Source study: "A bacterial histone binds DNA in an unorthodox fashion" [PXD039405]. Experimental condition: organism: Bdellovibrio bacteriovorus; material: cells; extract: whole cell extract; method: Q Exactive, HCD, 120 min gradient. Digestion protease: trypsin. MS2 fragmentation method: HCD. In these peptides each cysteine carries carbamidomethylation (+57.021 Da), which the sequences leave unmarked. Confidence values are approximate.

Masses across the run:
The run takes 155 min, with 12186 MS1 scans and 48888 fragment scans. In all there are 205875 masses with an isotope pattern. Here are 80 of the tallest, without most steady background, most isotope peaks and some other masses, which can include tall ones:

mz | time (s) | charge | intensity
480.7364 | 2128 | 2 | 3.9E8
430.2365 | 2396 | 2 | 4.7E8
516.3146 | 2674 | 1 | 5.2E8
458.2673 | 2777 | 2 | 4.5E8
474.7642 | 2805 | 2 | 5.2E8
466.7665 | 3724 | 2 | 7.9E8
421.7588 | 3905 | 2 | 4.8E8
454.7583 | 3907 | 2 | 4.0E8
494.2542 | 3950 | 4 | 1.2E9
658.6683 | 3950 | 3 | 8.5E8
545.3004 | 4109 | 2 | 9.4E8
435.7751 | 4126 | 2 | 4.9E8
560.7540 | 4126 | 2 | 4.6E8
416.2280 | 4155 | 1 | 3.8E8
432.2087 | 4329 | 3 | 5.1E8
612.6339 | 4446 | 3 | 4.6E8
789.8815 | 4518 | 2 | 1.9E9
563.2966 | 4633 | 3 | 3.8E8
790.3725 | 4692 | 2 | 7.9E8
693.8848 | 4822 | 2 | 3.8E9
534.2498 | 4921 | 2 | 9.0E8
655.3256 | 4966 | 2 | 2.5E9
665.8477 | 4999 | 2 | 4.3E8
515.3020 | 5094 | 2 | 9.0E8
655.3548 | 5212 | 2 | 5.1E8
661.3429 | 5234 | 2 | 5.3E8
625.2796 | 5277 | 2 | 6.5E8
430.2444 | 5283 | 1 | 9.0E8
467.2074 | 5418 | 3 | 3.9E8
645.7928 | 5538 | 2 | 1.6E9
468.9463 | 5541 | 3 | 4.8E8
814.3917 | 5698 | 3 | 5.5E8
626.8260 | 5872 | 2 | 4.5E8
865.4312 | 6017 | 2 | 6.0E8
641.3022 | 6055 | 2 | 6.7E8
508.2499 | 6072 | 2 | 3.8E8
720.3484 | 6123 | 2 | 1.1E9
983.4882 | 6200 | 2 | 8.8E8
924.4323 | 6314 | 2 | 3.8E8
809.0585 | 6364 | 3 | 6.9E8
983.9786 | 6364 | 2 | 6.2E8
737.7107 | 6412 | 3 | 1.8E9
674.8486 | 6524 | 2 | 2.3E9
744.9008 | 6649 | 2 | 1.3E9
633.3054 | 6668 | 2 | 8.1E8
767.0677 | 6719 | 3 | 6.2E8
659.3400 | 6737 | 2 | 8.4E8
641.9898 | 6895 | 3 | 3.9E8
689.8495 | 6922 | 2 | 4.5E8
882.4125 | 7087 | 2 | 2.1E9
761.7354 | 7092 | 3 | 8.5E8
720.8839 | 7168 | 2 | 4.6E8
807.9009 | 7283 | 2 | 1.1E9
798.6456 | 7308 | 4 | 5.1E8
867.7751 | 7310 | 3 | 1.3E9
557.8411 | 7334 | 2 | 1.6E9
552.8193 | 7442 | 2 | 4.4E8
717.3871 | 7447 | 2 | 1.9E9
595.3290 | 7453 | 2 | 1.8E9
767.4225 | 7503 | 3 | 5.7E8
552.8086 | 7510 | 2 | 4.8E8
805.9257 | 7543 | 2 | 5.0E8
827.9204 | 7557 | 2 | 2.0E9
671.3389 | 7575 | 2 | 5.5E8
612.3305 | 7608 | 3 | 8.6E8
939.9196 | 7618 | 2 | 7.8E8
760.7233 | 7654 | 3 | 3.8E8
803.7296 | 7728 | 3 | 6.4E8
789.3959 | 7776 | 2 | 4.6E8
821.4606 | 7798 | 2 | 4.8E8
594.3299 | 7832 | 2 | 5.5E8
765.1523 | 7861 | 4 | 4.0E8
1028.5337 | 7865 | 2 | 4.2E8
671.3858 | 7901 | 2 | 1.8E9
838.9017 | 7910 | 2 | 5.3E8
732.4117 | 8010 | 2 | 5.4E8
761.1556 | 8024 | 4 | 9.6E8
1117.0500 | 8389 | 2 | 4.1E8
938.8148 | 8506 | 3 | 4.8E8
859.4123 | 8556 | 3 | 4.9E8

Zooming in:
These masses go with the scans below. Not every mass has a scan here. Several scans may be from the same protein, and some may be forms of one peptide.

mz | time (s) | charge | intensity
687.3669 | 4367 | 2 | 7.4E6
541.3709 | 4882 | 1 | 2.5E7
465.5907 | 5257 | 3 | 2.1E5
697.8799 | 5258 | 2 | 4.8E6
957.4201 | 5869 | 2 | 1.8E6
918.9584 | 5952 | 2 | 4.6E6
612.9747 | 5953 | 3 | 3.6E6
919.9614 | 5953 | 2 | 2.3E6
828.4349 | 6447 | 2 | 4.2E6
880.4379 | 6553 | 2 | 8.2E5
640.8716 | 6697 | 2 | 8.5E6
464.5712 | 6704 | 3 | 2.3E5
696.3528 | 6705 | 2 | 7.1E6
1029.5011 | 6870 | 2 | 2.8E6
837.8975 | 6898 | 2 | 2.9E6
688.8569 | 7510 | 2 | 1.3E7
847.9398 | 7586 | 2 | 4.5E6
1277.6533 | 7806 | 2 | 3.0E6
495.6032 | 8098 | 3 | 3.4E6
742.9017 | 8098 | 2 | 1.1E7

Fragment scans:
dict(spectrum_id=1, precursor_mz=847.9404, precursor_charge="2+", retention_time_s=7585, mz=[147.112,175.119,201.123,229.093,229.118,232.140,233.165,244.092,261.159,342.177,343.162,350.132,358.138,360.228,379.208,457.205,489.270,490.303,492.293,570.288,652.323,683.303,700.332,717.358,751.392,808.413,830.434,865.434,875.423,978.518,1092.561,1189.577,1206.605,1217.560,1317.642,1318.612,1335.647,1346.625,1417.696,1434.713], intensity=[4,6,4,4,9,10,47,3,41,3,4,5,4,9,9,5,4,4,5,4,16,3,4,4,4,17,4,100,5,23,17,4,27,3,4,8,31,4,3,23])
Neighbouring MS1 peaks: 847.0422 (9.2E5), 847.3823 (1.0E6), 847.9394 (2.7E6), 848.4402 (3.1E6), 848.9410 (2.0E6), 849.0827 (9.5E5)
Fragment annotation:
| m/z | ion |
|---|---|
| 175.119 | y1 |
| 232.140 | y2 |
| 379.208 | y3 |
| 492.293 | y4 |
| 652.323 | y5 |
| 751.392 | y6 |
| 808.413 | y7 |
| 865.434 | y8 |
| 978.518 | y9 |
| 1092.561 | y10 |
| 1206.605 | y11 |
| 1335.647 | y12 |
| 1434.713 | y13 |
| 261.159 | b2 |
| 360.228 | b3 |
| 489.270 | b4 |
| 717.358 | b6 |
| 830.434 | b7 |
| 1189.577 | y11-NH3 |
| 1317.642 | y12-H2O |
| 1318.612 | y12-NH3 |
| 1417.696 | y13-NH3 |
| 700.332 | b6-NH3 |
| 233.165 | a2 |
| 201.123 | internal VE-CO |
| 229.093 | internal NN |
| 229.118 | internal VE |
| 244.092 | internal EN |
| 342.177 | internal NNI |
| 343.162 | internal VEN |
| 358.138 | internal ENN |
| 457.205 | internal VENN |
Possible identities:
1. FIVENNIGGVCLFGR | high, 99%

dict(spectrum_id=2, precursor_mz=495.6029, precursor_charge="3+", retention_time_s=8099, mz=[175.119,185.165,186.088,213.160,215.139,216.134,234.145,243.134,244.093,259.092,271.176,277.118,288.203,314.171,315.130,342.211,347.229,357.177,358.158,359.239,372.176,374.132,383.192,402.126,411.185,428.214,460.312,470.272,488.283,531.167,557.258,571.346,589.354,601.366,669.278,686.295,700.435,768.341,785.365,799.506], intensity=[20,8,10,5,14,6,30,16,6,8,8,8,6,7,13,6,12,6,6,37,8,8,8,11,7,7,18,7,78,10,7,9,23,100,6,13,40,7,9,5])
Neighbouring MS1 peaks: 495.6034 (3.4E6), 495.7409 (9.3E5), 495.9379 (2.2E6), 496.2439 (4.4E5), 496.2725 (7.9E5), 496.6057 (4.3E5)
Fragment annotation:
| m/z | ion |
|---|---|
| 175.119 | y1 |
| 288.203 | y2 |
| 359.239 | y3 |
| 488.283 | y4 |
| 601.366 | y5 |
| 700.435 | y6 |
| 799.506 | y7 |
| 186.088 | b2 |
| 315.130 | b3 |
| 428.214 | b4 |
| 557.258 | b5 |
| 686.295 | b6 |
| 785.365 | b7 |
| 271.176 | y2-NH3 |
| 342.211 | y3-NH3 |
| 470.272 | y4-H2O |
| 411.185 | b4-NH3 |
| 669.278 | b6-NH3 |
| 768.341 | b7-NH3 |
| 185.165 | internal VL-CO |
| 213.160 | internal VL |
| 215.139 | internal EL-CO |
| 243.134 | internal EL |
| 244.093 | internal NE |
| 259.092 | internal EE |
| 314.171 | internal LEA |
| 357.177 | internal NEL |
| 372.176 | internal ELE |
Possible identities:
1. ANELEEVVLEAIR | high, 99%

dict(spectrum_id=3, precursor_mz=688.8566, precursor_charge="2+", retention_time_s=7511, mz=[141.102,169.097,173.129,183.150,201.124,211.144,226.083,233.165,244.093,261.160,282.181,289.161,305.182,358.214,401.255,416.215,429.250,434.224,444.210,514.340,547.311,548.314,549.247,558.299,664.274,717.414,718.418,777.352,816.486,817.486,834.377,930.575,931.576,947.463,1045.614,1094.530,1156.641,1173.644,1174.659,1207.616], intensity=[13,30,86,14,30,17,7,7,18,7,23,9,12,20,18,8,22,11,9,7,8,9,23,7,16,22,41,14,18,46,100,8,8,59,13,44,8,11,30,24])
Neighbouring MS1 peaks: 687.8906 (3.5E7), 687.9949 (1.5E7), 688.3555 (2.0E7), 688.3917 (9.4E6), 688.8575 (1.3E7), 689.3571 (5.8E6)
Fragment annotation:
| m/z | ion |
|---|---|
| 289.161 | y3 |
| 549.247 | y5 |
| 664.274 | y6 |
| 777.352 | y7 |
| 834.377 | y8 |
| 947.463 | y9 |
| 1094.530 | y10 |
| 1207.616 | y11 |
| 169.097 | b2 |
| 282.181 | b3 |
| 429.250 | b4 |
| 141.102 | a2 |
| 401.255 | a4 |
| 183.150 | internal PL-CO |
| 211.144 | internal PL |
| 226.083 | internal EGG-H2O |
| 233.165 | internal LF-CO |
| 244.093 | internal EGG |
| 261.160 | internal LF |
| 358.214 | internal PLF |
Possible identities:
1. APLFIGIDMEGGR picked at isotope +1 | high, 99%

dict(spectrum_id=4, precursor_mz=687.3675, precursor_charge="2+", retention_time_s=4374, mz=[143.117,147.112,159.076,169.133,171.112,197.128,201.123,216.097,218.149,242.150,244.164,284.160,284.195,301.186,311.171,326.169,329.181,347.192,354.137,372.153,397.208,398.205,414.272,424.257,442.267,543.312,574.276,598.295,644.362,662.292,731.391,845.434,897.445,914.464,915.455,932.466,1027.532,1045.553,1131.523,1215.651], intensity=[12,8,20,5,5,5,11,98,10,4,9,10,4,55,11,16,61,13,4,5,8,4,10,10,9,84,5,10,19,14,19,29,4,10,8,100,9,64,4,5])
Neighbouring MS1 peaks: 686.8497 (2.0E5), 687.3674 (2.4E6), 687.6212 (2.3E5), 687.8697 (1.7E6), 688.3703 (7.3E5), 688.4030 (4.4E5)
Fragment annotation:
| m/z | ion |
|---|---|
| 147.112 | y1 |
| 218.149 | y2 |
| 347.192 | y3 |
| 543.312 | y5 |
| 644.362 | y6 |
| 731.391 | y7 |
| 845.434 | y8 |
| 932.466 | y9 |
| 1045.553 | y10 |
| 1215.651 | y12 |
| 159.076 | b2 |
| 216.097 | b3 |
| 329.181 | b4 |
| 442.267 | b5 |
| 1027.532 | b11 |
| 201.123 | y2-NH3 |
| 311.171 | b4-H2O |
| 424.257 | b5-H2O |
| 301.186 | a4 |
| 414.272 | a5 |
| 143.117 | internal GL-CO |
| 169.133 | internal PV-CO |
| 171.112 | internal GL |
| 197.128 | internal PV |
| 242.150 | internal AGL |
| 284.195 | internal GLL |
| 326.169 | internal PVE |
| 397.208 | internal PVEA |
Possible identities:
1. SAGLLSNSTPVEAK | high, 99%

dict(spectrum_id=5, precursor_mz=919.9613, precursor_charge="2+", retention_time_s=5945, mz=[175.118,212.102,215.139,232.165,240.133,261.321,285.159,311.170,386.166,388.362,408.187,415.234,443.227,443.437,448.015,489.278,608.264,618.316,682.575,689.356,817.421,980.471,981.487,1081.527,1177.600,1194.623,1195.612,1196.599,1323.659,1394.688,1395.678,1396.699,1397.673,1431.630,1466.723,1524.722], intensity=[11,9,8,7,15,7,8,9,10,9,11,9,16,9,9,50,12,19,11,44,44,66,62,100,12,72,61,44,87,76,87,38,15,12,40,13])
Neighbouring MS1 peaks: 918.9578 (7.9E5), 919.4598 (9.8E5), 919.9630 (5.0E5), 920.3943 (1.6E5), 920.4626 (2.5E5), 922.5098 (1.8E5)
Fragment annotation:
| m/z | ion |
|---|---|
| 175.118 | y1 |
| 489.278 | y4 |
| 618.316 | y5 |
| 689.356 | y6 |
| 817.421 | y7 |
| 980.471 | y8 |
| 1081.527 | y9 |
| 1194.623 | y10 |
| 1323.659 | y11 |
| 1394.688 | y12 |
| 443.227 | b5 |
| 1177.600 | y10-NH3 |
| 240.133 | b3-H2O |
| 415.234 | a5 |
| 215.139 | internal LT |
| 386.166 | internal NAAE |
Possible identities:
1. GTVNAAELTYQAESINR picked at isotope +2 | high, 99%

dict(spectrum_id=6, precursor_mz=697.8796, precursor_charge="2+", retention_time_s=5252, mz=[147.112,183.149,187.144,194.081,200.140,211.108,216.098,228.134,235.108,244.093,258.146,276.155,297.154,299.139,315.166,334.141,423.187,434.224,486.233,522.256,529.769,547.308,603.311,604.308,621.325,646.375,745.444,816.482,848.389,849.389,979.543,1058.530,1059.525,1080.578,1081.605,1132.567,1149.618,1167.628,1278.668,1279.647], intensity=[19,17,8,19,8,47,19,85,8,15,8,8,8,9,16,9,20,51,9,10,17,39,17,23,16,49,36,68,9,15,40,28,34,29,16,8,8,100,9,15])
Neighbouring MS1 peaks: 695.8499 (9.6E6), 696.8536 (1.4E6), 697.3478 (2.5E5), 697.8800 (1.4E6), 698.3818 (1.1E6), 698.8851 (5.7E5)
Fragment annotation:
| m/z | ion |
|---|---|
| 147.112 | y1 |
| 276.155 | y2 |
| 434.224 | y4 |
| 547.308 | y5 |
| 646.375 | y6 |
| 745.444 | y7 |
| 816.482 | y8 |
| 979.543 | y9 |
| 1167.628 | y11 |
| 228.134 | b2 |
| 315.166 | b3 |
| 258.146 | y2-H2O |
| 1149.618 | y11-H2O |
| 211.108 | b2-NH3 |
| 297.154 | b3-H2O |
| 200.140 | a2 |
| 216.098 | internal QS |
| 235.108 | internal YA |
| 423.187 | internal STYA |
Possible identities:
1. VQSTYAVVLSAEK | high, 99%

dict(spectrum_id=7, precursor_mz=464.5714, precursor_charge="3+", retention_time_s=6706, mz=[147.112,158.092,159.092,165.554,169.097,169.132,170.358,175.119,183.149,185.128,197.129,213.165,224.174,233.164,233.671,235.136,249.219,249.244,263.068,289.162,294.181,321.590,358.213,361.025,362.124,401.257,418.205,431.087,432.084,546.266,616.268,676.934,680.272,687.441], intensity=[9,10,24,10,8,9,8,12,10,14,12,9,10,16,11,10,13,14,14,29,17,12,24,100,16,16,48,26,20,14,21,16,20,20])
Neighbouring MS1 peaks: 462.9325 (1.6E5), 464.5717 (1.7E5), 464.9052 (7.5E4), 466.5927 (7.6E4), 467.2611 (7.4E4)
Fragment annotation:
| m/z | ion |
|---|---|
| 175.119 | y1 |
| 289.162 | y3 |
| 418.205 | y4 |
| 680.272 | y6 |
| 169.097 | b2 |
| 158.092 | y1-NH3 |
| 616.268 | y6-CH4SO |
| 358.213 | internal PLF |
Possible identities:
1. APLFIGIDM(ox)EGGR | fairly high, 90%

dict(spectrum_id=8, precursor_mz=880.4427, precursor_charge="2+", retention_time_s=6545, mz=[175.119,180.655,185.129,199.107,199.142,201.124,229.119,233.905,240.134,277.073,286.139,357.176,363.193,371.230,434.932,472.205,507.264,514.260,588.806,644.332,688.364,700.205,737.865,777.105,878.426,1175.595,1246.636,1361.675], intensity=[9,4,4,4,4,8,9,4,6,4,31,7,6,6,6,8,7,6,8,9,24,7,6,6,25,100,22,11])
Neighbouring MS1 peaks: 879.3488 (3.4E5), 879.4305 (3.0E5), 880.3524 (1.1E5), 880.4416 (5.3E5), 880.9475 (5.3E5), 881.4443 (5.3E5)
Fragment annotation:
| m/z | ion |
|---|---|
| 175.119 | y1 |
| 507.264 | y4 |
| 644.332 | y5 |
| 878.426 | y7 |
| 1175.595 | y10 |
| 1246.636 | y11 |
| 1361.675 | y12 |
| 737.865 | y13++ |
| 286.139 | b3 |
| 514.260 | b5 |
| 199.107 | internal PT |
| 201.124 | internal TV |
| 229.119 | internal DL |
Possible identities:
1. LGDLDAPTVSFHFANR | high, 99%

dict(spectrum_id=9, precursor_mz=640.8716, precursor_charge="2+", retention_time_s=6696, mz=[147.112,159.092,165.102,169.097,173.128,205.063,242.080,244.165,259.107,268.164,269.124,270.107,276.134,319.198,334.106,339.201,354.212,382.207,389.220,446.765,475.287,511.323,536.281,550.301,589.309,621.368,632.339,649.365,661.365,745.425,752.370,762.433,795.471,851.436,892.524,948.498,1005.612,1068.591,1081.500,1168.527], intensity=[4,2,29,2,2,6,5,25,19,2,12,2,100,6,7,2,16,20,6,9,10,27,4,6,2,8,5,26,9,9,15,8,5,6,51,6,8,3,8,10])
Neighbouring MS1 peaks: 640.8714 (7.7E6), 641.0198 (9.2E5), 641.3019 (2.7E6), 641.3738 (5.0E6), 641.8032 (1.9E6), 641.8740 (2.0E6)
Fragment annotation:
| m/z | ion |
|---|---|
| 147.112 | y1 |
| 244.165 | y2 |
| 511.323 | y5 |
| 795.471 | y8 |
| 892.524 | y9 |
| 446.765 | y9++ |
| 1005.612 | y10 |
| 276.134 | b2 |
| 389.220 | b3 |
| 259.107 | b2-NH3 |
| 169.097 | internal PA |
| 268.164 | internal IPG |
| 269.124 | internal PGN |
| 339.201 | internal QIP |
| 382.207 | internal IPGN |
| 550.301 | internal PGNIPA |
Possible identities:
1. FQIPGNIPAVPK | high, 99%

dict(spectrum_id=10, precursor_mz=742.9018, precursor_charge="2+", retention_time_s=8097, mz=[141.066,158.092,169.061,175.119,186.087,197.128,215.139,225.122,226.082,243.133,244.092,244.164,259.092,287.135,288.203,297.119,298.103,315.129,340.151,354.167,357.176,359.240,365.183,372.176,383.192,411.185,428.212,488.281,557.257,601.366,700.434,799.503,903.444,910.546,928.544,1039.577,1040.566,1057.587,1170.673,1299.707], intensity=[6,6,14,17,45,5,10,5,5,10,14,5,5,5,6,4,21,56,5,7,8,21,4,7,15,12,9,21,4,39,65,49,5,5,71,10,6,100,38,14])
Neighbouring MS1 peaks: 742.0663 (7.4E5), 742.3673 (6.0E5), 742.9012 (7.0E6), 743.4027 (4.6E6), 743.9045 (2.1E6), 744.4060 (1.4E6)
The same neutral mass as scan 2, at another charge and at about the same time. Recurring here: that scan's b5, y1, y2, y3, y4, y5, y6 and y7.
Fragment annotation:
| m/z | ion |
|---|---|
| 175.119 | y1 |
| 288.203 | y2 |
| 359.240 | y3 |
| 488.281 | y4 |
| 601.366 | y5 |
| 700.434 | y6 |
| 799.503 | y7 |
| 928.544 | y8 |
| 1057.587 | y9 |
| 1170.673 | y10 |
| 1299.707 | y11 |
| 186.087 | b2 |
| 315.129 | b3 |
| 428.212 | b4 |
| 557.257 | b5 |
| 1039.577 | y9-H2O |
| 1040.566 | y9-NH3 |
| 169.061 | b2-NH3 |
| 297.119 | b3-H2O |
| 298.103 | b3-NH3 |
| 411.185 | b4-NH3 |
| 158.092 | a2 |
| 287.135 | a3 |
| 215.139 | internal EL-CO |
| 225.122 | internal EL-H2O |
| 226.082 | internal NE-H2O |
| 243.133 | internal EL |
| 244.092 | internal NE |
| 259.092 | internal EE |
| 354.167 | internal ELE-H2O |
| 357.176 | internal NEL |
| 372.176 | internal ELE |
Possible identities:
1. ANELEEVVLEAIR | high, 99%

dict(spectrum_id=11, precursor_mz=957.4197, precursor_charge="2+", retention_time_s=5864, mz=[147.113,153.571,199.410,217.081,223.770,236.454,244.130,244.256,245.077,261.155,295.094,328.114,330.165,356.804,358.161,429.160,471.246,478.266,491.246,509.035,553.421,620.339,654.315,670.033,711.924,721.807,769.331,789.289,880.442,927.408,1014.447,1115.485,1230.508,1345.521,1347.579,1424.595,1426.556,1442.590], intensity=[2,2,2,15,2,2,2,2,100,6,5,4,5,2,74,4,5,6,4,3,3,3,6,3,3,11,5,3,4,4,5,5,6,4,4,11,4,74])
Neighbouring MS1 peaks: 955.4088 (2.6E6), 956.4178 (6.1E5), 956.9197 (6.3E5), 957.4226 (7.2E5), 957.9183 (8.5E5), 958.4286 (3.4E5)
Fragment annotation:
| m/z | ion |
|---|---|
| 147.113 | y1 |
| 261.155 | y2 |
| 491.246 | y4 |
| 654.315 | y5 |
| 769.331 | y6 |
| 927.408 | y8 |
| 1014.447 | y9 |
| 1115.485 | y10 |
| 1230.508 | y11 |
| 1345.521 | y12 |
| 1442.590 | y13 |
| 721.807 | y13++ |
| 245.077 | b2 |
| 358.161 | b3 |
| 471.246 | b4 |
| 244.130 | y2-NH3 |
| 1424.595 | y13-H2O |
| 217.081 | a2 |
| 330.165 | a3 |
| 328.114 | internal PDD |
| 429.160 | internal PDDT |
Possible identities:
1. DELIPDDTSSADYTENK picked at isotope +1 | high, 99%

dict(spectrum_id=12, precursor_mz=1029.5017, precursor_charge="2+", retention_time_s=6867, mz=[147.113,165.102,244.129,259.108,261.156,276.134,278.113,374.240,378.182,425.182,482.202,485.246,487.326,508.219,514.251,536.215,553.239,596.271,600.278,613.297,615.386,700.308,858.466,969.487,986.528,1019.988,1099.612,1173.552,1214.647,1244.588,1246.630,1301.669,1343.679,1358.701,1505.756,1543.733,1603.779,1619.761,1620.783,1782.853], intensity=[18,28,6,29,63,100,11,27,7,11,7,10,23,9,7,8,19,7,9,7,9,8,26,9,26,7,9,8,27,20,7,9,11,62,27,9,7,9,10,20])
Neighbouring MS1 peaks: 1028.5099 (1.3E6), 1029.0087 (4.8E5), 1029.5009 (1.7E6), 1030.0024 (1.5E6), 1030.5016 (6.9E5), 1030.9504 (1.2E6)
Fragment annotation:
| m/z | ion |
|---|---|
| 147.113 | y1 |
| 261.156 | y2 |
| 374.240 | y3 |
| 487.326 | y4 |
| 615.386 | y5 |
| 858.466 | y7 |
| 986.528 | y8 |
| 1099.612 | y9 |
| 1214.647 | y10 |
| 1301.669 | y11 |
| 1358.701 | y12 |
| 1505.756 | y13 |
| 1782.853 | y15 |
| 276.134 | b2 |
| 553.239 | b4 |
| 700.308 | b5 |
| 244.129 | y2-NH3 |
| 969.487 | y8-NH3 |
| 485.246 | y8-NH3++ |
| 259.108 | b2-NH3 |
| 536.215 | b4-NH3 |
| 278.113 | internal YN |
| 425.182 | internal YNF |
| 482.202 | internal YNFG |
Possible identities:
1. FQYNFGSDIQNEQIINK | high, 99%

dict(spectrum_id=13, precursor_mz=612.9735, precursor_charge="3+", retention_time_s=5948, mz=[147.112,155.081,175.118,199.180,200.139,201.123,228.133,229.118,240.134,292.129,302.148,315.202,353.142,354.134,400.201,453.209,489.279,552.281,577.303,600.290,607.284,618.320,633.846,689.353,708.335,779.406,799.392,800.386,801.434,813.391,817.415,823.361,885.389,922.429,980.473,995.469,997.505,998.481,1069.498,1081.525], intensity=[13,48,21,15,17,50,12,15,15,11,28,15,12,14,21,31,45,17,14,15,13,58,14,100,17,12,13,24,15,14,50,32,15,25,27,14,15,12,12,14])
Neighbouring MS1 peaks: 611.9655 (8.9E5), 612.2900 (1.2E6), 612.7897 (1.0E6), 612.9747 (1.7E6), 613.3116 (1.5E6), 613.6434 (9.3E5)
Fragment annotation:
| m/z | ion |
|---|---|
| 175.118 | y1 |
| 489.279 | y4 |
| 618.320 | y5 |
| 689.353 | y6 |
| 817.415 | y7 |
| 980.473 | y8 |
| 1081.525 | y9 |
| 800.386 | y7-NH3 |
| 400.201 | y7-H2O++ |
| 240.134 | b3-H2O |
| 200.139 | internal IN-CO |
| 201.123 | internal TV |
| 228.133 | internal IN |
| 292.129 | internal YQ |
Possible identities:
1. GTVNAAELTYQAESINR | fairly high, 90%

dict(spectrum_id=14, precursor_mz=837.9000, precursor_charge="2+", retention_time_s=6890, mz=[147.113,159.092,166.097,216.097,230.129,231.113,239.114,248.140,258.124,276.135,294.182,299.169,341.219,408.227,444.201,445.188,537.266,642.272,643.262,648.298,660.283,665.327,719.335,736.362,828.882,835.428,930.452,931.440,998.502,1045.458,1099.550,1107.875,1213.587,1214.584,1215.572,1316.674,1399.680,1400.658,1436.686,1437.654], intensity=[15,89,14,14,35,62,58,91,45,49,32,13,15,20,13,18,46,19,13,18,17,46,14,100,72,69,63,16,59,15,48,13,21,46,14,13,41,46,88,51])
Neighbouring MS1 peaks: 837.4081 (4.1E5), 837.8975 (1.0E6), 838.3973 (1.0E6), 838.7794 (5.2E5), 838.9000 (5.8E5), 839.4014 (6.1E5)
Fragment annotation:
| m/z | ion |
|---|---|
| 147.113 | y1 |
| 294.182 | y2 |
| 408.227 | y3 |
| 537.266 | y4 |
| 665.327 | y5 |
| 736.362 | y6 |
| 835.428 | y7 |
| 998.502 | y8 |
| 1099.550 | y9 |
| 1213.587 | y10 |
| 1399.680 | y11 |
| 276.135 | b2 |
| 648.298 | y5-NH3 |
| 719.335 | y6-NH3 |
| 258.124 | b2-H2O |
| 444.201 | b3-H2O |
| 445.188 | b3-NH3 |
| 660.283 | b5-NH3 |
| 248.140 | a2 |
| 828.882 | parent-H2O++ |
| 216.097 | internal NT |
| 159.092 | imm(W) |
Possible identities:
1. QFWNTYVAQENFK | high, 99%

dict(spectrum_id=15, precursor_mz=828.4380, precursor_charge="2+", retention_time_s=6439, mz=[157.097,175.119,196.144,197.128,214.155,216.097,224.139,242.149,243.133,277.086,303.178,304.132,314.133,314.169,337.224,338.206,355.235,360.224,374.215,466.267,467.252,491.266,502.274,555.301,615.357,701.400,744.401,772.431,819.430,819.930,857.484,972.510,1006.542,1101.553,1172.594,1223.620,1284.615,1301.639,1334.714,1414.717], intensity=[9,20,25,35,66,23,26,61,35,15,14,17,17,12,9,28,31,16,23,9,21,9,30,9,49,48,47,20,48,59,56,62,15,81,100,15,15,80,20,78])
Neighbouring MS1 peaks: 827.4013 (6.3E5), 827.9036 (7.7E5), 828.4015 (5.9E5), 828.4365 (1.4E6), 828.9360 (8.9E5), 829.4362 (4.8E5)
Fragment annotation:
| m/z | ion |
|---|---|
| 175.119 | y1 |
| 303.178 | y2 |
| 374.215 | y3 |
| 502.274 | y4 |
| 615.357 | y5 |
| 744.401 | y6 |
| 857.484 | y7 |
| 972.510 | y8 |
| 1101.553 | y9 |
| 1172.594 | y10 |
| 1301.639 | y11 |
| 1414.717 | y12 |
| 242.149 | b2 |
| 355.235 | b3 |
| 1284.615 | y11-NH3 |
| 224.139 | b2-H2O |
| 337.224 | b3-H2O |
| 338.206 | b3-NH3 |
| 466.267 | b4-H2O |
| 467.252 | b4-NH3 |
| 214.155 | a2 |
| 819.430 | parent-H2O++ |
| 819.930 | parent-NH3++ |
| 243.133 | internal LE |
| 314.169 | internal LEA |
Possible identities:
1. QLLEAEDLEIQAQR | high, 99%

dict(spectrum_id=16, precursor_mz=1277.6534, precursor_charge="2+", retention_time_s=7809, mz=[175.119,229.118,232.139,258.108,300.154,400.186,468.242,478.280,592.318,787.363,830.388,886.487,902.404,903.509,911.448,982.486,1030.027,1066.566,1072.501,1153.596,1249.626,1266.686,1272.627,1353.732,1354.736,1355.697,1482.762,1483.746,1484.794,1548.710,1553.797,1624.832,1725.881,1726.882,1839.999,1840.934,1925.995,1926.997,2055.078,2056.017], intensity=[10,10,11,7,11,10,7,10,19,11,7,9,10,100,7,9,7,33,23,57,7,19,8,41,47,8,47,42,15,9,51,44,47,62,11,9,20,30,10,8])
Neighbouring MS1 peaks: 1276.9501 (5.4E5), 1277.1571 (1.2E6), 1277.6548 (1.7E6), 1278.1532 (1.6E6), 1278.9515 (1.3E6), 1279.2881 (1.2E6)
Fragment annotation:
| m/z | ion |
|---|---|
| 175.119 | y1 |
| 232.139 | y2 |
| 478.280 | y4 |
| 592.318 | y5 |
| 903.509 | y8 |
| 1066.566 | y9 |
| 1153.596 | y10 |
| 1266.686 | y11 |
| 1353.732 | y12 |
| 1482.762 | y13 |
| 1553.797 | y14 |
| 1624.832 | y15 |
| 1725.881 | y16 |
| 1925.995 | y18 |
| 229.118 | b2 |
| 300.154 | b3 |
| 886.487 | y8-NH3 |
| 911.448 | b9-H2O |
| 982.486 | b10-H2O |
| 258.108 | internal QE |
| 1354.736 | y12 13C |
| 1726.882 | y16 13C |
| 1926.997 | y18 13C |
Possible identities:
1. VEAAQESLTAAESLSYPTLNFVGR picked at isotope +1 | high, 99%

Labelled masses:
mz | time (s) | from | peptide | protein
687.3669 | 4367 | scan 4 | SAGLLSNSTPVEAK | tolC
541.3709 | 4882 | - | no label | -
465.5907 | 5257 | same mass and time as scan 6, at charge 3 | VQSTYAVVLSAEK | tolC
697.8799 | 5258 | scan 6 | VQSTYAVVLSAEK | tolC
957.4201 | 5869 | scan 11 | DELIPDDTSSADYTENK picked at isotope +1 | tolC
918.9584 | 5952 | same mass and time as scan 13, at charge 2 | GTVNAAELTYQAESINR | tolC
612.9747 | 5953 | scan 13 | GTVNAAELTYQAESINR | tolC
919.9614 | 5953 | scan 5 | GTVNAAELTYQAESINR picked at isotope +2 | tolC
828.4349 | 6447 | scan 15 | QLLEAEDLEIQAQR | tolC
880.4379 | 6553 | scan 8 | LGDLDAPTVSFHFANR | bglX2
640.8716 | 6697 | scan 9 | FQIPGNIPAVPK | tolC
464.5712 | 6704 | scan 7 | APLFIGIDM(ox)EGGR | bglX2
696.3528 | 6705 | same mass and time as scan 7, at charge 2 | APLFIGIDM(ox)EGGR | bglX2
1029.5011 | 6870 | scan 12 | FQYNFGSDIQNEQIINK | tolC
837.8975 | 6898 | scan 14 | QFWNTYVAQENFK | tolC
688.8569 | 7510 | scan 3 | APLFIGIDMEGGR picked at isotope +1 | bglX2
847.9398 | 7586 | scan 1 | FIVENNIGGVCLFGR | bglX2
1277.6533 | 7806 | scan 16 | VEAAQESLTAAESLSYPTLNFVGR picked at isotope +1 | tolC
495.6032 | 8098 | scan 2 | ANELEEVVLEAIR | tolC
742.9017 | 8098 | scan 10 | ANELEEVVLEAIR | tolC

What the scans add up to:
- Scans 1, 3, 7 and 8: 3 peptides of beta-N-acetylhexosaminidase (bglX2, Q6MRE1). These scans cover residues 27-41, 67-79 and 96-111 of its 370 residues.
- Scans 2, 4, 5, 6, 9, 10, 11, 12, 13, 14, 15 and 16: 10 peptides of Outer membrane efflux protein (tolC, Q6MP65). These scans cover residues 82-95, 164-206, 278-289, 308-331, 362-378, 392-405, 407-419 and 478-494 of its 494 residues.